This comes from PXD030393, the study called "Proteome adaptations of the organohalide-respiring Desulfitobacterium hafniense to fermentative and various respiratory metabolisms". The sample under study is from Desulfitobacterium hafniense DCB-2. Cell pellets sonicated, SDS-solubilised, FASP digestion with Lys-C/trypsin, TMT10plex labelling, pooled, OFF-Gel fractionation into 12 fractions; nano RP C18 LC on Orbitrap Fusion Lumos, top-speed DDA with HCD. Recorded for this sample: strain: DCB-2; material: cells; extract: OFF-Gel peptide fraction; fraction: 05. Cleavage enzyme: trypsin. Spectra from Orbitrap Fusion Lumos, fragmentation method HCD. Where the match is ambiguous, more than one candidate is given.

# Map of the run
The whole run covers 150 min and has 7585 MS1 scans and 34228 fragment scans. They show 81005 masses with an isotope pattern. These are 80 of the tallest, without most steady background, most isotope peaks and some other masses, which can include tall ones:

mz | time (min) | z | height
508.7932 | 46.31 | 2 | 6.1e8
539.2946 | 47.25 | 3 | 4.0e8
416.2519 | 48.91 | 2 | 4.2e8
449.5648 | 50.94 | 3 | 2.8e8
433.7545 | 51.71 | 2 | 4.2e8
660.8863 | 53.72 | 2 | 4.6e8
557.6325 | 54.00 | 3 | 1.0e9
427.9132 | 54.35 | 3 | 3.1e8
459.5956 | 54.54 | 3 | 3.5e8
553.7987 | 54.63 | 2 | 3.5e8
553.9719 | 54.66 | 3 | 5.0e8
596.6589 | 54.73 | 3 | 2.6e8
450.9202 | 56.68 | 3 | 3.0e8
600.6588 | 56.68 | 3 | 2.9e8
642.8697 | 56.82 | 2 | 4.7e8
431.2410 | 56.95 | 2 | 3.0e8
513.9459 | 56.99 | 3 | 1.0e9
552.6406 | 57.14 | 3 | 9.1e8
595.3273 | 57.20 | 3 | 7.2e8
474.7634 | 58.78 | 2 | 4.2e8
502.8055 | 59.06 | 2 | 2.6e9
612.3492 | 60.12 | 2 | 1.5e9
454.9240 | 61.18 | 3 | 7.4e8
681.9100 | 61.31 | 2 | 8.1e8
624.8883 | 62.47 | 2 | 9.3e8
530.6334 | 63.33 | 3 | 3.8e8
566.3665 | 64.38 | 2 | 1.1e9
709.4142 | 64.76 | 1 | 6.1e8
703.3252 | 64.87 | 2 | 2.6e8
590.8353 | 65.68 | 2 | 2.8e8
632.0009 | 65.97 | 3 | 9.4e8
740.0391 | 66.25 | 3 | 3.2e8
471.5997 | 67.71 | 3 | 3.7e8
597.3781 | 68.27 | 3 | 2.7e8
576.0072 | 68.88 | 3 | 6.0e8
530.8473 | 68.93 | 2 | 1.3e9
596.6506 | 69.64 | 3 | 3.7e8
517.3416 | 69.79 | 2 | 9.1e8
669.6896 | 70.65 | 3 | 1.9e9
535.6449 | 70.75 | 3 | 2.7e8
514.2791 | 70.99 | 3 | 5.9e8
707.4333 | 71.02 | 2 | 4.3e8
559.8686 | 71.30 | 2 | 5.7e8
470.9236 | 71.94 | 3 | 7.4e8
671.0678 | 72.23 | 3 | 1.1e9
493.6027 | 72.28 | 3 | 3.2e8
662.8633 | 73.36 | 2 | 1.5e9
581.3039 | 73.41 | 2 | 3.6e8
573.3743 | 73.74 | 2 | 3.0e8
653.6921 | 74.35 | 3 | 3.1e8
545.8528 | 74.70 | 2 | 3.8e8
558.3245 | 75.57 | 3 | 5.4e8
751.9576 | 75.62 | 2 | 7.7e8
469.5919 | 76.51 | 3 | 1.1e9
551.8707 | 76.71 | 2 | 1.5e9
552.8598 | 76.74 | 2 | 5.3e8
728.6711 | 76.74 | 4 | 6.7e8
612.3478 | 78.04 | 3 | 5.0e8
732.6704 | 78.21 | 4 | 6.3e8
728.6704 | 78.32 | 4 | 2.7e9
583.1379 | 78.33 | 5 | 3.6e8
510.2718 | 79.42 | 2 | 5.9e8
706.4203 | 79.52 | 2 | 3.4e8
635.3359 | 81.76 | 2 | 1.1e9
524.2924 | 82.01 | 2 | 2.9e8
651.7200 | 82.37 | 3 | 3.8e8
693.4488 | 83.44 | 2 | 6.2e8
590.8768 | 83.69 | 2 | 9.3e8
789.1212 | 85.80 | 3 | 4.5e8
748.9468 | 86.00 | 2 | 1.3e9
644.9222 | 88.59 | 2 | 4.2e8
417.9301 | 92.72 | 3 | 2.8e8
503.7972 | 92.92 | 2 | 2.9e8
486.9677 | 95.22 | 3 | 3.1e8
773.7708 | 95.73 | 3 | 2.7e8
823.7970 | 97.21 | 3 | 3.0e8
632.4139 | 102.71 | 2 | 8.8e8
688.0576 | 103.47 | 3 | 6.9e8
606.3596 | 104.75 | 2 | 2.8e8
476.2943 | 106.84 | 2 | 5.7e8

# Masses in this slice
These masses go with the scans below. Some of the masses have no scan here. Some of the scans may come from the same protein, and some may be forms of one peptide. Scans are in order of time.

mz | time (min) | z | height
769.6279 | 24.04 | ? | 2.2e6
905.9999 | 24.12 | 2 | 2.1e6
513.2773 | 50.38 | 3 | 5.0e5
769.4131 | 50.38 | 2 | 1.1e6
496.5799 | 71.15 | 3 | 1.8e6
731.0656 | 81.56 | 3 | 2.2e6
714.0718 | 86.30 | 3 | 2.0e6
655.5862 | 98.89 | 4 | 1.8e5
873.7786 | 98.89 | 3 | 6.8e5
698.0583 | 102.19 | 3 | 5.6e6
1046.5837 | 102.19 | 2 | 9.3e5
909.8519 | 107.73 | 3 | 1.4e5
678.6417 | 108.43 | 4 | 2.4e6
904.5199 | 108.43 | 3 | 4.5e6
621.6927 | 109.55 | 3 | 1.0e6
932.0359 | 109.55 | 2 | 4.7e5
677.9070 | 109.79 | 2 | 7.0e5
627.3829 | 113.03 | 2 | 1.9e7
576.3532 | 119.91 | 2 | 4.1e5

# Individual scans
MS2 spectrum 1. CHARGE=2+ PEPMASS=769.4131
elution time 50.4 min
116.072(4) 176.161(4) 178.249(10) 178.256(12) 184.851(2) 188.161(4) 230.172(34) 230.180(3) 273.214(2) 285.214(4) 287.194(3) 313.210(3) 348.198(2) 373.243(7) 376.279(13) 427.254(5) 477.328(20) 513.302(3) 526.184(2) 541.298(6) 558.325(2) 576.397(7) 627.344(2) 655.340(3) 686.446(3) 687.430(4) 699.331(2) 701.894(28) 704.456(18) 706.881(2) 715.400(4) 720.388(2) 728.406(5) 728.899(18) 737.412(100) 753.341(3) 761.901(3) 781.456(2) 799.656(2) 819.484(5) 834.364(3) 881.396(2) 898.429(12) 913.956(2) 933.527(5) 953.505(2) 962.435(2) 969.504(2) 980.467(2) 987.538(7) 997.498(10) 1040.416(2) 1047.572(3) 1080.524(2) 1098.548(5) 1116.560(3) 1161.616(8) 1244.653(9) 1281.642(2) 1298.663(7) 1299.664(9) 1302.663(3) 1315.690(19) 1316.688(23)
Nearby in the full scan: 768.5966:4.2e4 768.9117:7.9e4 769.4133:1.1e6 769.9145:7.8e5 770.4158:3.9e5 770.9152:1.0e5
Proposed peptide: (+229.16)-M(+15.99)NNNDQVTK(+229.16)
How sure: very strong
Protein: Uncharacterized protein (Dhaf_0742, B8FW20)
Explained peaks: 376.279 y1 | 477.328 y2 | 576.397 y3 | 704.456 y4 | 819.484 y5 | 933.527 y6 | 1047.572 y7 | 1161.616 y8 | 834.364 b5 | 962.435 b6 | 686.446 y4-H2O | 687.430 y4-NH3 | 427.254 b2-CH4SO | 541.298 b3-CH4SO | 655.340 b4-CH4SO | 898.429 b6-CH4SO | 997.498 b7-CH4SO | 1098.548 b8-CH4SO | 737.412 prec-CH4SO++ | 230.172 whole tag

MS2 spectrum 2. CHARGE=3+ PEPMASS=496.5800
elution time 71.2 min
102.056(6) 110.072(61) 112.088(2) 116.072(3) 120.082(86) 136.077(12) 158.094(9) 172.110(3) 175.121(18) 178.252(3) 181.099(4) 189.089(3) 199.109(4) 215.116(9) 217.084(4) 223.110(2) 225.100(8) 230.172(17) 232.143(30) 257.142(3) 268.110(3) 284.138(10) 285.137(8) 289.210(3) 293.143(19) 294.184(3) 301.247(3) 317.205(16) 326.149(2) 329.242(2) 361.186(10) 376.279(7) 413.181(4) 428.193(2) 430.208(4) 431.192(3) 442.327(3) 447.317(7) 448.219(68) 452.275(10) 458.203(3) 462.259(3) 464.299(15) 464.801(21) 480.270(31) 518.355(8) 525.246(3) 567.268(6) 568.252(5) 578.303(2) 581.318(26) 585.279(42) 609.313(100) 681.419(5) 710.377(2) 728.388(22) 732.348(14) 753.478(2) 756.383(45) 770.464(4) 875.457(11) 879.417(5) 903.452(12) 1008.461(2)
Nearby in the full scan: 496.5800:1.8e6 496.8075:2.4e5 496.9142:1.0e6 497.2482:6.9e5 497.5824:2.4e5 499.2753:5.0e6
Proposed peptide: (+229.16)-SYEFFHSEGR
How sure: very strong
Protein: Molybdopterin oxidoreductase (Dhaf_1907, B8FQQ8)
Explained peaks: 175.121 y1 | 232.143 y2 | 361.186 y3 | 181.099 y3++ | 448.219 y4 | 585.279 y5 | 293.143 y5++ | 732.348 y6 | 879.417 y7 | 1008.461 y8 | 317.205 b1 | 480.270 b2 | 609.313 b3 | 756.383 b4 | 903.452 b5 | 158.094 y1-NH3 | 215.116 y2-NH3 | 430.208 y4-H2O | 431.192 y4-NH3 | 567.268 y5-H2O | 568.252 y5-NH3 | 284.138 y5-H2O++ | 462.259 b2-H2O | 289.210 a1 | 452.275 a2 | 581.318 a3 | 728.388 a4 | 875.457 a5 | 189.089 internal-SE-CO | 217.084 internal-SE | 225.100 internal-HS | 257.142 internal-FH-CO | 285.137 internal-FH | 102.056 immonium E | 110.072 immonium H | 112.088 immonium R-NH3 | 120.082 immonium F | 136.077 immonium Y | 230.172 whole tag

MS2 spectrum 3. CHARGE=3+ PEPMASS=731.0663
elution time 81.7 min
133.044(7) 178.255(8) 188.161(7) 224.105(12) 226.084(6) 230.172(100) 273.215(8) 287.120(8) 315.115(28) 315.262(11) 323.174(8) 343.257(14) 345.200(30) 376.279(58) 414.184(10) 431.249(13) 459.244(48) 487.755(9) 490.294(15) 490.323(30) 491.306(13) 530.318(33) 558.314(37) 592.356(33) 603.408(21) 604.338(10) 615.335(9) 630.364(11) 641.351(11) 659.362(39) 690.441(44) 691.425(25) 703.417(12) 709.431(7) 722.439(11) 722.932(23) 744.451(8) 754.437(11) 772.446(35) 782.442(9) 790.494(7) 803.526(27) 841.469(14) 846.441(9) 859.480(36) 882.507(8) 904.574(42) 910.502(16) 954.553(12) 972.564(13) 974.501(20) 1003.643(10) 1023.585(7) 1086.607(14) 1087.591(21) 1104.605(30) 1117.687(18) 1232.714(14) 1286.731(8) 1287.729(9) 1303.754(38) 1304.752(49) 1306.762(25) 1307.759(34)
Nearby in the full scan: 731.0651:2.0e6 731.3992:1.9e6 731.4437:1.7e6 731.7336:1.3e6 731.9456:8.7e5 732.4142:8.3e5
Proposed peptide: (+229.16)-IM(+15.99)NQNQLPGC(+57.02)VVTDK(+229.16)
How sure: very strong
Protein: Methylenetetrahydrofolate reductase (Dhaf_0077, B8FY41)
Explained peaks: 376.279 y1 | 491.306 y2 | 592.356 y3 | 691.425 y4 | 790.494 y5 | 1104.605 y8 | 343.257 b1 | 490.294 b2 | 604.338 b3 | 846.441 b5 | 974.501 b6 | 1087.591 b7 | 782.442 b5-CH4SO | 910.502 b6-CH4SO | 1023.585 b7-CH4SO | 315.262 a1 | 315.115 internal-PGC(+57.02) | 414.184 internal-PGC(+57.02)V | 133.044 immonium C(cam) | 230.172 whole tag
Likely also present: (+229.16)-DNVTLSLNK(+229.16) (2+), giving 459.244 b2 | 490.323 y2 | 558.314 b3 | 603.408 y3 | 659.362 b4 | 690.441 y4 | 772.446 b5 | 803.526 y5 | 859.480 b6 | 904.574 y6 | 972.564 b7 | 1003.643 y7 | 1086.607 b8 | 1117.687 y8

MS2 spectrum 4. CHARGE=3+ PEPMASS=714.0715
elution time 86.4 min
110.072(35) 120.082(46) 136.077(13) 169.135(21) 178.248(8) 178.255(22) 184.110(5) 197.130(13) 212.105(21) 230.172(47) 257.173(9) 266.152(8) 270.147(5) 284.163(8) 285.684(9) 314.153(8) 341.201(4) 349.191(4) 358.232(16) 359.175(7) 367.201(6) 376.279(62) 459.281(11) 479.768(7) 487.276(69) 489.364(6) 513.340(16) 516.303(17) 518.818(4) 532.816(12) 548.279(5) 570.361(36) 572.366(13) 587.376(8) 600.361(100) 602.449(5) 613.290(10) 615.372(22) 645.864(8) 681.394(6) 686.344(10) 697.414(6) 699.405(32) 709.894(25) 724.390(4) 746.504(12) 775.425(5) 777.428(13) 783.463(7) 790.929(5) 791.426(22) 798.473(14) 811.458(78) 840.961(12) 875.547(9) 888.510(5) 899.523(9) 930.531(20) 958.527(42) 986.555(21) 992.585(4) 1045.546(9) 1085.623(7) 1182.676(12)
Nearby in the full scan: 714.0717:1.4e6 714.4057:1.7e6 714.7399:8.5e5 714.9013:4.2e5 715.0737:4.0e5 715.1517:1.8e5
Proposed peptide: (+229.16)-QEIPNFPVSTVEGHK(+229.16)
How sure: very strong
Protein: Purine nucleoside phosphorylase (Dhaf_3448, B8FPN4)
Explained peaks: 376.279 y1 | 513.340 y2 | 257.173 y2++ | 570.361 y3 | 285.684 y3++ | 699.405 y4 | 798.473 y5 | 899.523 y6 | 986.555 y7 | 1085.623 y8 | 1182.676 y9 | 358.232 b1 | 487.276 b2 | 600.361 b3 | 697.414 b4 | 811.458 b5 | 958.527 b6 | 681.394 y4-H2O | 341.201 y4-H2O++ | 459.281 a2 | 572.366 a3 | 783.463 a5 | 930.531 a6 | 169.135 internal-PV-CO | 184.110 internal-PN-CO | 197.130 internal-PV | 212.105 internal-PN | 266.152 internal-PVS-H2O | 284.163 internal-PVS | 359.175 internal-PNF | 110.072 immonium H | 120.082 immonium F | 230.172 whole tag

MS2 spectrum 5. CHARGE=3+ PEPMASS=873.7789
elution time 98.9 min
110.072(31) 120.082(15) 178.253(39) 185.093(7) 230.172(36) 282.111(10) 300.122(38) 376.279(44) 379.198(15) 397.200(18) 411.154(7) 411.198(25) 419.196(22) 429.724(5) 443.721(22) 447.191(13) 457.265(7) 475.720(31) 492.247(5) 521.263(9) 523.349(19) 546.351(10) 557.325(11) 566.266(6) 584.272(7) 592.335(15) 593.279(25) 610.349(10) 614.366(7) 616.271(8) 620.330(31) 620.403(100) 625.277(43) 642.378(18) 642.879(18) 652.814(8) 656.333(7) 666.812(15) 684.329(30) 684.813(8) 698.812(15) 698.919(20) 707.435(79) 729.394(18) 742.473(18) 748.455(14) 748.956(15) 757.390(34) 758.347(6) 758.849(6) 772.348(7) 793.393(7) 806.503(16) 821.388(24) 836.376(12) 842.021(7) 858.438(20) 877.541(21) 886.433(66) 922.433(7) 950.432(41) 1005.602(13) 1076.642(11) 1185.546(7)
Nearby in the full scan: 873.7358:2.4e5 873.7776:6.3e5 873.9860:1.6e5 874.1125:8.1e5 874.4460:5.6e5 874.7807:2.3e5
Proposed peptide: (+229.16)-GM(+15.99)SYHQ(+0.98)PSDFFAGAAVSPFK(+229.16)
How sure: very strong
Protein: Methylenetetrahydrofolate reductase (Dhaf_0077, B8FY41)
Explained peaks: 376.279 y1 | 523.349 y2 | 620.403 y3 | 707.435 y4 | 806.503 y5 | 877.541 y6 | 1005.602 y8 | 1076.642 y9 | 521.263 b3 | 684.329 b4 | 821.388 b5 | 411.198 b5++ | 950.432 b6 | 475.720 b6++ | 625.277 b9++ | 698.812 b10++ | 772.348 b11++ | 836.376 b13++ | 457.265 b3-CH4SO | 620.330 b4-CH4SO | 757.390 b5-CH4SO | 886.433 b6-CH4SO | 1185.546 b9-CH4SO | 616.271 b9-H2O++ | 656.333 a4 | 793.393 a5 | 922.433 a6 | 185.093 internal-PS | 282.111 internal-PSD-H2O | 300.122 internal-PSD | 447.191 internal-PSDF | 110.072 immonium H | 120.082 immonium F | 230.172 whole tag

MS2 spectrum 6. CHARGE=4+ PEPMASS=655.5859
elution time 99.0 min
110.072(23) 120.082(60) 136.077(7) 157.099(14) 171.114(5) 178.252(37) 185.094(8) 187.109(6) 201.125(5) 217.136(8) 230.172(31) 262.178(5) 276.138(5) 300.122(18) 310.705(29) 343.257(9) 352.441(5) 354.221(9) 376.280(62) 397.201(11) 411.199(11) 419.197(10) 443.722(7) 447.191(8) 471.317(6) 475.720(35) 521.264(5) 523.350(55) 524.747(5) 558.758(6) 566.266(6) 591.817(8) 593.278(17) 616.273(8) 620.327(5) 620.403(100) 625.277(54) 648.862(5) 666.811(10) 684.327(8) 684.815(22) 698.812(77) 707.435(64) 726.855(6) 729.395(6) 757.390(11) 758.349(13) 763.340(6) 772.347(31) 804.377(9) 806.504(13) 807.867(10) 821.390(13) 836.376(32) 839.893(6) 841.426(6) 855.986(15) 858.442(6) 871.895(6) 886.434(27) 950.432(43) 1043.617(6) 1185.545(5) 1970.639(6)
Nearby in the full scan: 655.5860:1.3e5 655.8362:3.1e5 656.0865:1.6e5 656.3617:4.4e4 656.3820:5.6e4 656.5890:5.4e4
The same neutral mass as scan 5, in a different charge state and at about the same time. The peaks in common include scan 5's b10++, b11++, b13++, y1, y2, y3, y4 and y5.
Proposed peptide: (+229.16)-GM(+15.99)SYHQ(+0.98)PSDFFAGAAVSPFK(+229.16)
How sure: very strong
Protein: Methylenetetrahydrofolate reductase (Dhaf_0077, B8FY41)
Explained peaks: 376.280 y1 | 523.350 y2 | 262.178 y2++ | 620.403 y3 | 310.705 y3++ | 707.435 y4 | 354.221 y4++ | 806.504 y5 | 521.264 b3 | 684.327 b4 | 821.390 b5 | 411.199 b5++ | 950.432 b6 | 475.720 b6++ | 625.277 b9++ | 698.812 b10++ | 772.347 b11++ | 807.867 b12++ | 836.376 b13++ | 871.895 b14++ | 620.327 b4-CH4SO | 757.390 b5-CH4SO | 886.434 b6-CH4SO | 558.758 b8-H2O++ | 1185.545 b9-CH4SO | 616.273 b9-H2O++ | 763.340 b11-H2O++ | 157.099 internal-PS-CO | 171.114 internal-AV | 185.094 internal-PS | 187.109 internal-VS | 276.138 internal-FAG | 300.122 internal-PSD | 447.191 internal-PSDF | 110.072 immonium H | 120.082 immonium F | 136.077 immonium Y | 230.172 whole tag

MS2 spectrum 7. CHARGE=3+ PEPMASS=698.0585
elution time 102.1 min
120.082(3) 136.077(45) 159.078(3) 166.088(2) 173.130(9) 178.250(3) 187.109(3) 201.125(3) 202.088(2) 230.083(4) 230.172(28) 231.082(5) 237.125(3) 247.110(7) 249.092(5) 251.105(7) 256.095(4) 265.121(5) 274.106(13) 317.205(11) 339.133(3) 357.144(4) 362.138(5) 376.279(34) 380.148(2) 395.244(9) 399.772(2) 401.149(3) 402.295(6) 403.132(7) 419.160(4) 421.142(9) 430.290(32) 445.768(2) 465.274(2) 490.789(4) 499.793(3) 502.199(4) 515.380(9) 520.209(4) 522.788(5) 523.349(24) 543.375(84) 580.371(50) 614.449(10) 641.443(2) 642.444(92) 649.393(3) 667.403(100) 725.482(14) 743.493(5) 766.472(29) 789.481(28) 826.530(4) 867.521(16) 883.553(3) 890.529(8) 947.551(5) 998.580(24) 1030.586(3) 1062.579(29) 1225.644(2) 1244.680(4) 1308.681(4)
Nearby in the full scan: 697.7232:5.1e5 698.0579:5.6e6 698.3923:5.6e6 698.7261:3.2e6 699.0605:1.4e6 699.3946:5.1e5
Proposed peptide: (+229.16)-SLLVM(+15.99)TGDYTVSGFK(+229.16)
How sure: very strong
Protein: Methylenetetrahydrofolate reductase (Dhaf_0077, B8FY41)
Explained peaks: 376.279 y1 | 523.349 y2 | 580.371 y3 | 667.403 y4 | 766.472 y5 | 867.521 y6 | 1030.586 y7 | 317.205 b1 | 430.290 b2 | 543.375 b3 | 642.444 b4 | 789.481 b5 | 890.529 b6 | 947.551 b7 | 1062.579 b8 | 1225.644 b9 | 649.393 y4-H2O | 725.482 b5-CH4SO | 826.530 b6-CH4SO | 883.553 b7-CH4SO | 998.580 b8-CH4SO | 1308.681 b10-H2O | 402.295 a2 | 515.380 a3 | 614.449 a4 | 159.078 internal-TG | 173.130 internal-TV-CO | 187.109 internal-VS | 201.125 internal-TV | 231.082 internal-M(+15.99)T-H2O | 237.125 internal-YT-CO | 247.110 internal-YT-H2O | 249.092 internal-M(+15.99)T | 256.095 internal-TGD-H2O | 265.121 internal-YT | 274.106 internal-TGD | 362.138 internal-DYT-H2O | 380.148 internal-DYT | 421.142 internal-M(+15.99)TGD | 120.082 immonium F | 136.077 immonium Y | 230.172 whole tag

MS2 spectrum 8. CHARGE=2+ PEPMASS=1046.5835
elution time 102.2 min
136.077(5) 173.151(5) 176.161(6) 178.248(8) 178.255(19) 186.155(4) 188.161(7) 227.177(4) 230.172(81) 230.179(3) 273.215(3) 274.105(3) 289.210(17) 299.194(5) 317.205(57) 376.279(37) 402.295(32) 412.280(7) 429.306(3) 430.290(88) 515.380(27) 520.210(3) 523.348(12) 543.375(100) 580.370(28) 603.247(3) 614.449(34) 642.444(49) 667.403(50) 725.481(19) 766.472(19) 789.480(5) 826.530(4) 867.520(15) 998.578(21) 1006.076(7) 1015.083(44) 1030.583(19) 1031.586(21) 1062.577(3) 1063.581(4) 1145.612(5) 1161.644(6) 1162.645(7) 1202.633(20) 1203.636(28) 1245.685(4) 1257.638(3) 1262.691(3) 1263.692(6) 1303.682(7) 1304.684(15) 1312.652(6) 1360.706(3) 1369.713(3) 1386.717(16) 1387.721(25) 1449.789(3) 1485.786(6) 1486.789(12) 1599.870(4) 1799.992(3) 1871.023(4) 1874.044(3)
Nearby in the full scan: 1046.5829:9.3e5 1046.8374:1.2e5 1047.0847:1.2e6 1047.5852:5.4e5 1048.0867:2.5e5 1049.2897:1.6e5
Same neutral mass as scan 7, in a different charge state and at about the same time. Recurring here: scan 7's b8, y1, y2, y3, y4, y5, y6 and y7.
Proposed peptide: (+229.16)-SLLVM(+15.99)TGDYTVSGFK(+229.16)
How sure: very strong
Protein: Methylenetetrahydrofolate reductase (Dhaf_0077, B8FY41)
Explained peaks: 376.279 y1 | 523.348 y2 | 580.370 y3 | 667.403 y4 | 766.472 y5 | 867.520 y6 | 1030.583 y7 | 1145.612 y8 | 1202.633 y9 | 1303.682 y10 | 317.205 b1 | 430.290 b2 | 543.375 b3 | 642.444 b4 | 789.480 b5 | 1062.577 b8 | 1386.717 y11-CH4SO | 1485.786 y12-CH4SO | 412.280 b2-H2O | 725.481 b5-CH4SO | 826.530 b6-CH4SO | 998.578 b8-CH4SO | 1161.644 b9-CH4SO | 1262.691 b10-CH4SO | 289.210 a1 | 402.295 a2 | 515.380 a3 | 614.449 a4 | 227.177 internal-LL | 274.105 internal-TGD | 136.077 immonium Y | 230.172 whole tag | 1031.586 y7 isotope | 1162.645 b9-CH4SO isotope | 1203.636 y9 isotope | 1387.721 y11-CH4SO isotope

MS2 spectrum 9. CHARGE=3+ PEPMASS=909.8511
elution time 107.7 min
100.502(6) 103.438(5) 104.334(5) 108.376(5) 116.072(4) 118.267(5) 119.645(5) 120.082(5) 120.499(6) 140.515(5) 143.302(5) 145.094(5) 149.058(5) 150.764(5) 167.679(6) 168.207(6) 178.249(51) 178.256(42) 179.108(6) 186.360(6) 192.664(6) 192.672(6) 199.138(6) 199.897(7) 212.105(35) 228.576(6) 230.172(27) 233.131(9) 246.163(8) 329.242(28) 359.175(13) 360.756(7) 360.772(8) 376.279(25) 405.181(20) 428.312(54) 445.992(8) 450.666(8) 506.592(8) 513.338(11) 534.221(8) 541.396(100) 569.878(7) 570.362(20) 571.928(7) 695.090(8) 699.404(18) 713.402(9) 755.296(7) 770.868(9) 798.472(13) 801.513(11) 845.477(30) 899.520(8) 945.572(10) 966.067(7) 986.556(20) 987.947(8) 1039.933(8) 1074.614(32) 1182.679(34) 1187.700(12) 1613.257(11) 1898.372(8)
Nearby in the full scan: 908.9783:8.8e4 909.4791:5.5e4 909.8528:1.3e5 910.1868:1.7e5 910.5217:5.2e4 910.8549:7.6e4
Proposed peptide: (+229.16)-VVIP(+15.99)YQEIPNFPVSTVEGHK(+229.16)
How sure: weak
Protein: Purine nucleoside phosphorylase (Dhaf_3448, B8FPN4), if the peptide is right
Explained peaks: 376.279 y1 | 513.338 y2 | 570.362 y3 | 699.404 y4 | 798.472 y5 | 899.520 y6 | 986.556 y7 | 1182.679 y9 | 329.242 b1 | 428.312 b2 | 541.396 b3 | 945.572 b6 | 1074.614 b7 | 1187.700 b8 | 713.402 y11-H2O++ | 212.105 internal-PN | 359.175 internal-PNF | 405.181 internal-P(+15.99)YQ | 534.221 internal-P(+15.99)YQE | 120.082 immonium F | 230.172 whole tag

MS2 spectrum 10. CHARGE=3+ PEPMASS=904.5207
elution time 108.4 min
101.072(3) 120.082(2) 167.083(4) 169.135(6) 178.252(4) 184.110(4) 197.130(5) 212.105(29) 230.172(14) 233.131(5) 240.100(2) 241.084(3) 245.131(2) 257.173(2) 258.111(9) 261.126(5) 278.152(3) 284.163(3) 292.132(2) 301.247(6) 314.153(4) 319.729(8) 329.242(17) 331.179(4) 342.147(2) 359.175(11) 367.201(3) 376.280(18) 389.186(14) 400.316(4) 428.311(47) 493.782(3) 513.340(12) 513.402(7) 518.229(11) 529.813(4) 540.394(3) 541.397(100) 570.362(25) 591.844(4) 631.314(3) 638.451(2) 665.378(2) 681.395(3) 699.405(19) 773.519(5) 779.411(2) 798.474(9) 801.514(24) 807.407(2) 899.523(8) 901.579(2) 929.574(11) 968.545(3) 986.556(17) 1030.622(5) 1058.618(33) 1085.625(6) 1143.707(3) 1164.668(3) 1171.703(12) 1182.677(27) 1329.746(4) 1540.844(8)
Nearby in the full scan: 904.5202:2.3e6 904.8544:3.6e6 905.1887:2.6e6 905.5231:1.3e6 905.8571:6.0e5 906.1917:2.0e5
Compared with scan 4, the neutral mass is about 571.35 Da heavier. Recurring here: scan 4's y2++, y3, y4, y5, y6, y7, y8 and y9. Moved by the same mass: that scan's b1 to 929.574 (b6 here), b2 to 1058.618 (b7 here), b3 to 1171.703 (b8 here).
Proposed peptide: (+229.16)-VVIPYQEIPNFPVSTVEGHK(+229.16)
How sure: very strong
Protein: Purine nucleoside phosphorylase (Dhaf_3448, B8FPN4)
Explained peaks: 376.280 y1 | 513.340 y2 | 257.173 y2++ | 570.362 y3 | 699.405 y4 | 798.474 y5 | 899.523 y6 | 986.556 y7 | 493.782 y7++ | 1085.625 y8 | 1182.677 y9 | 591.844 y9++ | 1329.746 y10 | 665.378 y10++ | 1540.844 y12 | 329.242 b1 | 428.311 b2 | 541.397 b3 | 638.451 b4 | 801.514 b5 | 929.574 b6 | 1058.618 b7 | 1171.703 b8 | 681.395 y4-H2O | 968.545 y7-H2O | 1164.668 y9-H2O | 301.247 a1 | 400.316 a2 | 513.402 a3 | 773.519 a5 | 901.579 a6 | 1030.622 a7 | 1143.707 a8 | 169.135 internal-PV-CO | 184.110 internal-PN-CO | 197.130 internal-PV | 212.105 internal-PN | 233.131 internal-PY-CO | 240.100 internal-QE-H2O | 245.131 internal-FP | 258.111 internal-QE | 261.126 internal-PY | 284.163 internal-PVS | 292.132 internal-YQ | 359.175 internal-PNF | 389.186 internal-PYQ | 518.229 internal-PYQE | 631.314 internal-PYQEI | 101.072 immonium Q | 120.082 immonium F | 230.172 whole tag

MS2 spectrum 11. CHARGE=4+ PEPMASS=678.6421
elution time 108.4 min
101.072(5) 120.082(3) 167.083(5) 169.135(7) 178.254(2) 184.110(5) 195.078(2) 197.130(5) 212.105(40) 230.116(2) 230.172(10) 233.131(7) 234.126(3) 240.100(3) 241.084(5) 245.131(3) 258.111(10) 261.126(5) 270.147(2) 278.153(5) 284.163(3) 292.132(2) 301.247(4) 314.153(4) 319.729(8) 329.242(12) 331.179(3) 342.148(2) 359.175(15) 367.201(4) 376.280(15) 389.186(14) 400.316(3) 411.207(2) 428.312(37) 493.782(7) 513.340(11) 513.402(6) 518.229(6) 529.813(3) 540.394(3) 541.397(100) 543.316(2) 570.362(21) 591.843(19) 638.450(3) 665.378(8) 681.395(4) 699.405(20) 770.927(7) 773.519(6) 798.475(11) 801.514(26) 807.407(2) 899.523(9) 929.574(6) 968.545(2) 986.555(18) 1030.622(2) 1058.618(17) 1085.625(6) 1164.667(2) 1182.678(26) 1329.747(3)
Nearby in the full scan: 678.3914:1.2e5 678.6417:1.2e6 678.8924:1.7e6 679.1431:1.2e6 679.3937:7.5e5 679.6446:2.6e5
The same neutral mass as scan 10, in a different charge state and at about the same time. The peaks in common include that scan's y6, y7, y7++, y8, y9, y9++, y10 and y10++.
Proposed peptide: (+229.16)-VVIPYQEIPNFPVSTVEGHK(+229.16)
How sure: very strong
Protein: Purine nucleoside phosphorylase (Dhaf_3448, B8FPN4)
Explained peaks: 376.280 y1 | 513.340 y2 | 570.362 y3 | 699.405 y4 | 798.475 y5 | 899.523 y6 | 986.555 y7 | 493.782 y7++ | 1085.625 y8 | 543.316 y8++ | 1182.678 y9 | 591.843 y9++ | 1329.747 y10 | 665.378 y10++ | 770.927 y12++ | 329.242 b1 | 428.312 b2 | 541.397 b3 | 638.450 b4 | 801.514 b5 | 929.574 b6 | 1058.618 b7 | 681.395 y4-H2O | 968.545 y7-H2O | 1164.667 y9-H2O | 301.247 a1 | 400.316 a2 | 513.402 a3 | 773.519 a5 | 1030.622 a7 | 169.135 internal-PV-CO | 184.110 internal-PN-CO | 197.130 internal-PV | 212.105 internal-PN | 230.116 internal-QE-CO | 233.131 internal-PY-CO | 240.100 internal-QE-H2O | 245.131 internal-FP | 258.111 internal-QE | 261.126 internal-PY | 284.163 internal-PVS | 292.132 internal-YQ | 359.175 internal-PNF | 389.186 internal-PYQ | 518.229 internal-PYQE | 101.072 immonium Q | 120.082 immonium F | 230.172 whole tag

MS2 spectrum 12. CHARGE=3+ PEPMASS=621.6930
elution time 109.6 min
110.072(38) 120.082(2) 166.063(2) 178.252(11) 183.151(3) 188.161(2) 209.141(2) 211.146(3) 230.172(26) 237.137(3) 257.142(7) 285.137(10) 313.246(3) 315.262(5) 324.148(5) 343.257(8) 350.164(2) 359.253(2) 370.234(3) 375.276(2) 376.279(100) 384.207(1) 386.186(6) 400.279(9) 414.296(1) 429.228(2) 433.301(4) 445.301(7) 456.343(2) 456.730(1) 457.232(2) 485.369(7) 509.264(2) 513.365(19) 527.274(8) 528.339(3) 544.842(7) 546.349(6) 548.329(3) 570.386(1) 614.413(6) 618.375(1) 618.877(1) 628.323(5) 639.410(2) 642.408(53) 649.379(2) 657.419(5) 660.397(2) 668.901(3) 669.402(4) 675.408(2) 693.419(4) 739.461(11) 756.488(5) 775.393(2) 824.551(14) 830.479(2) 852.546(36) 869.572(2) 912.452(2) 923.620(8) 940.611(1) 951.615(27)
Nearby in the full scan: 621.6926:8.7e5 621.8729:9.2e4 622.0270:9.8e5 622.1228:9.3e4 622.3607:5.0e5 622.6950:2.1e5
Proposed peptide: (+229.16)-LGIEPLVHFTC(+47.98)K(+229.16)
How sure: strong
Protein: Methylenetetrahydrofolate reductase (Dhaf_0077, B8FY41)
Explained peaks: 376.279 y1 | 527.274 y2 | 628.323 y3 | 775.393 y4 | 912.452 y5 | 456.730 y5++ | 343.257 b1 | 400.279 b2 | 513.365 b3 | 642.408 b4 | 739.461 b5 | 852.546 b6 | 951.615 b7 | 544.842 b8++ | 618.375 b9++ | 668.901 b10++ | 359.253 y1-NH3 | 509.264 y2-H2O | 315.262 a1 | 485.369 a3 | 614.413 a4 | 824.551 a6 | 923.620 a7 | 183.151 internal-PL-CO | 209.141 internal-VH-CO | 211.146 internal-PL | 237.137 internal-VH | 257.142 internal-HF-CO | 285.137 internal-HF | 384.207 internal-VHF | 386.186 internal-HFT | 110.072 immonium H | 120.082 immonium F | 230.172 whole tag | 457.232 y5++ isotope | 618.877 b9++ isotope | 669.402 b10++ isotope

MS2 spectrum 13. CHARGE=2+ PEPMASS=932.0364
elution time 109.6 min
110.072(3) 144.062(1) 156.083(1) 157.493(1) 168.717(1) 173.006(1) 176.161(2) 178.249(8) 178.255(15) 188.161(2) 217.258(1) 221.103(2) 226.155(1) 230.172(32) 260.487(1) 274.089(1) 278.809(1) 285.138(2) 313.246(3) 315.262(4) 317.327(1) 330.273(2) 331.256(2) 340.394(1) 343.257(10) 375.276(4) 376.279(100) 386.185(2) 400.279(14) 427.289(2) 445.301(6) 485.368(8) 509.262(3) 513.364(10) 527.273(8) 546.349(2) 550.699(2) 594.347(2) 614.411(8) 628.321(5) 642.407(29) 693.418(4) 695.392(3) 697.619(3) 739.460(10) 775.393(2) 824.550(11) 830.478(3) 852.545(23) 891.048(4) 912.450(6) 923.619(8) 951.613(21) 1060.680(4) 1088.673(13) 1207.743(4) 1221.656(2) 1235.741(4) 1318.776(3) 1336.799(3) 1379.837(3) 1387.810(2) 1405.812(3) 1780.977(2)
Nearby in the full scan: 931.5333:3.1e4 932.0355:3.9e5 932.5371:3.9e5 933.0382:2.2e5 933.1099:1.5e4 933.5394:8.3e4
The same neutral mass as scan 12, in a different charge state and at about the same time. The peaks in common include that scan's b5, b6, b7, y1, y2, y3, y4 and y5.
Proposed peptide: (+229.16)-LGIEPLVHFTC(+47.98)K(+229.16)
How sure: strong
Protein: Methylenetetrahydrofolate reductase (Dhaf_0077, B8FY41)
Explained peaks: 376.279 y1 | 527.273 y2 | 628.321 y3 | 775.393 y4 | 912.450 y5 | 1221.656 y8 | 343.257 b1 | 400.279 b2 | 513.364 b3 | 642.407 b4 | 739.460 b5 | 852.545 b6 | 951.613 b7 | 1088.673 b8 | 1235.741 b9 | 1336.799 b10 | 509.262 y2-H2O | 1318.776 b10-H2O | 315.262 a1 | 485.368 a3 | 614.411 a4 | 824.550 a6 | 923.619 a7 | 1060.680 a8 | 1207.743 a9 | 285.138 internal-HF | 386.185 internal-HFT | 594.347 internal-PLVHF | 695.392 internal-PLVHFT | 110.072 immonium H | 230.172 whole tag

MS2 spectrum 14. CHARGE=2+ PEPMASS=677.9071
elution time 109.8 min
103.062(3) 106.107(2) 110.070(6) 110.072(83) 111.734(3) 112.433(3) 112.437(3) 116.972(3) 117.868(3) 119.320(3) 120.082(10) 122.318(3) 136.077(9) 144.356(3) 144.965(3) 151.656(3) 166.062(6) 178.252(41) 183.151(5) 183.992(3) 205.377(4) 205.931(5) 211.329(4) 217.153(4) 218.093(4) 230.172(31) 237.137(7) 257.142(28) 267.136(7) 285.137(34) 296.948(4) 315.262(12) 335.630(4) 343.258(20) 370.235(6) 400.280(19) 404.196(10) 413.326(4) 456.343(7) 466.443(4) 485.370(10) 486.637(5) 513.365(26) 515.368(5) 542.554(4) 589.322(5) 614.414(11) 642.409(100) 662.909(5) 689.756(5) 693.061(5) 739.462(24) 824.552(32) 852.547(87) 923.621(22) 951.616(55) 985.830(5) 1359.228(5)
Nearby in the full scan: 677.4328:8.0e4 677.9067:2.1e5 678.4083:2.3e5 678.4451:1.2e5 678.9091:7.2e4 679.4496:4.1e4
Against scan 12, the neutral mass is about 508.26 Da lighter. The peaks in common include that scan's b1, b2, b3, b4, b5, b6 and b7. Moved by the same mass: that scan's y4 to 267.136 (y2 here), y5 to 404.196 (y3 here).
Proposed peptide: (+229.16)-LGIEPLVHFT
How sure: very strong
Protein: Methylenetetrahydrofolate reductase (Dhaf_0077, B8FY41)
Explained peaks: 267.136 y2 | 404.196 y3 | 343.258 b1 | 400.280 b2 | 513.365 b3 | 642.409 b4 | 739.462 b5 | 852.547 b6 | 951.616 b7 | 315.262 a1 | 485.370 a3 | 614.414 a4 | 824.552 a6 | 923.621 a7 | 237.137 internal-VH | 257.142 internal-HF-CO | 285.137 internal-HF | 110.072 immonium H | 120.082 immonium F | 230.172 whole tag

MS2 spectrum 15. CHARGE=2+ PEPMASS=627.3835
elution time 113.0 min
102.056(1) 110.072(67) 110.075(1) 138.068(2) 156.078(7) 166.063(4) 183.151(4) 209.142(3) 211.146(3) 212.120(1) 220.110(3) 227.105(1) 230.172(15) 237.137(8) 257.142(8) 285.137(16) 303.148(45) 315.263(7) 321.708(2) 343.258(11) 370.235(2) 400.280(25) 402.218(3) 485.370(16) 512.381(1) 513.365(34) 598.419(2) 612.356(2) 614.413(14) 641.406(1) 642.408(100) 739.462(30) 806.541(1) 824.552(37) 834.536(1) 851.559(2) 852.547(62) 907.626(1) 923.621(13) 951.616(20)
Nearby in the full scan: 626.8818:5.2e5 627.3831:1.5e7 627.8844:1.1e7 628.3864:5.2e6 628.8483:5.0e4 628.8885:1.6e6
Compared with scan 14, this peptide measures about 101.05 Da lighter. The peaks in common include scan 14's b1, b2, b3, b4, b5, b6 and b7. Moved by the same mass: scan 14's y3 to 303.148 (y2 here).
Proposed peptide: (+229.16)-LGIEPLVHF
How sure: very strong
Protein: Methylenetetrahydrofolate reductase (Dhaf_0077, B8FY41)
Explained peaks: 303.148 y2 | 402.218 y3 | 612.356 y5 | 343.258 b1 | 400.280 b2 | 513.365 b3 | 642.408 b4 | 739.462 b5 | 852.547 b6 | 951.616 b7 | 285.137 y2-H2O | 834.536 b6-H2O | 315.263 a1 | 485.370 a3 | 614.413 a4 | 824.552 a6 | 923.621 a7 | 183.151 internal-PL-CO | 209.142 internal-VH-CO | 211.146 internal-PL | 227.105 internal-EP | 237.137 internal-VH | 102.056 immonium E | 110.072 immonium H | 230.172 whole tag

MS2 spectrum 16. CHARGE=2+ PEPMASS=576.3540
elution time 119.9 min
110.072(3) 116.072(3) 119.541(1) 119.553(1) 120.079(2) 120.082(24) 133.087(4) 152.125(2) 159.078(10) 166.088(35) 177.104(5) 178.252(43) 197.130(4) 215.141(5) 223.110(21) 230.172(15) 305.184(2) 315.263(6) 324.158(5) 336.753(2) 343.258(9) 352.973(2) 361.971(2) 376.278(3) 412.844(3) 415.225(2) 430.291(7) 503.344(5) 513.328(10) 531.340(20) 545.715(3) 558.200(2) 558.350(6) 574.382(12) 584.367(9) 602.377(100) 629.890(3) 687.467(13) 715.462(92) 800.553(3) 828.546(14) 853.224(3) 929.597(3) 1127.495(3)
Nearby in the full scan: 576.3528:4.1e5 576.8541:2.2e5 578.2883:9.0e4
Proposed peptide: (+229.16)-ISTALITGF
How sure: very strong
Protein: Ferrous iron transport protein B (Dhaf_0292, B8G0U1)
Explained peaks: 166.088 y1 | 223.110 y2 | 324.158 y3 | 343.258 b1 | 430.291 b2 | 531.340 b3 | 602.377 b4 | 715.462 b5 | 828.546 b6 | 929.597 b7 | 513.328 b3-H2O | 584.367 b4-H2O | 315.263 a1 | 503.344 a3 | 574.382 a4 | 687.467 a5 | 800.553 a6 | 159.078 internal-TG | 197.130 internal-IT-H2O | 215.141 internal-IT | 120.082 immonium F | 230.172 whole tag

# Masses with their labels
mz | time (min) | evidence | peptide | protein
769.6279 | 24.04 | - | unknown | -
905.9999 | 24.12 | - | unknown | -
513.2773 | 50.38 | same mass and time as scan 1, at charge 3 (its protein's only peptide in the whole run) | (+229.16)-M(+15.99)NNNDQVTK(+229.16) | Uncharacterized protein (B8FW20) (rests on one peptide)
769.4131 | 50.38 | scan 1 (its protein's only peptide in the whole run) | (+229.16)-M(+15.99)NNNDQVTK(+229.16) | Uncharacterized protein (B8FW20) (rests on one peptide)
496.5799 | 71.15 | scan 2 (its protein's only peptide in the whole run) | (+229.16)-SYEFFHSEGR | Molybdopterin oxidoreductase (B8FQQ8) (rests on one peptide)
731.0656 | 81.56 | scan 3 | (+229.16)-IM(+15.99)NQNQLPGC(+57.02)VVTDK(+229.16) | Methylenetetrahydrofolate reductase (B8FY41)
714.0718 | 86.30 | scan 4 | (+229.16)-QEIPNFPVSTVEGHK(+229.16) | Purine nucleoside phosphorylase (B8FPN4)
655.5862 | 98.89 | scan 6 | (+229.16)-GM(+15.99)SYHQ(+0.98)PSDFFAGAAVSPFK(+229.16) | Methylenetetrahydrofolate reductase (B8FY41)
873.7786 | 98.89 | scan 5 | (+229.16)-GM(+15.99)SYHQ(+0.98)PSDFFAGAAVSPFK(+229.16) | Methylenetetrahydrofolate reductase (B8FY41)
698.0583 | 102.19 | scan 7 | (+229.16)-SLLVM(+15.99)TGDYTVSGFK(+229.16) | Methylenetetrahydrofolate reductase (B8FY41)
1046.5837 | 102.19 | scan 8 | (+229.16)-SLLVM(+15.99)TGDYTVSGFK(+229.16) | Methylenetetrahydrofolate reductase (B8FY41)
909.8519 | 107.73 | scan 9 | (+229.16)-VVIP(+15.99)YQEIPNFPVSTVEGHK(+229.16) (only a guess) | Purine nucleoside phosphorylase (B8FPN4), if the peptide is right
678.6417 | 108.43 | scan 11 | (+229.16)-VVIPYQEIPNFPVSTVEGHK(+229.16) | Purine nucleoside phosphorylase (B8FPN4)
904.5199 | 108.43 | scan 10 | (+229.16)-VVIPYQEIPNFPVSTVEGHK(+229.16) | Purine nucleoside phosphorylase (B8FPN4)
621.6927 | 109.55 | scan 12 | (+229.16)-LGIEPLVHFTC(+47.98)K(+229.16) | Methylenetetrahydrofolate reductase (B8FY41)
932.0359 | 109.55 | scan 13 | (+229.16)-LGIEPLVHFTC(+47.98)K(+229.16) | Methylenetetrahydrofolate reductase (B8FY41)
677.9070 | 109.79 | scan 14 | (+229.16)-LGIEPLVHFT | Methylenetetrahydrofolate reductase (B8FY41)
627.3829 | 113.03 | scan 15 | (+229.16)-LGIEPLVHF | Methylenetetrahydrofolate reductase (B8FY41)
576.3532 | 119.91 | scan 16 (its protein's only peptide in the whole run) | (+229.16)-ISTALITGF | Ferrous iron transport protein B (B8G0U1) (rests on one peptide)

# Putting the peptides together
- Scans 3, 5, 6, 7, 8, 12, 13, 14 and 15: 6 peptides of Methylenetetrahydrofolate reductase (Dhaf_0077, B8FY41). These scans cover residues 75-86, 107-121, 153-172 and 237-251 of its 523 residues.
- Scans 4, 10 and 11: 2 peptides of Purine nucleoside phosphorylase (Dhaf_3448, B8FPN4). These scans cover residues 47-66 of its 277 residues. Scan 9 may belong here too.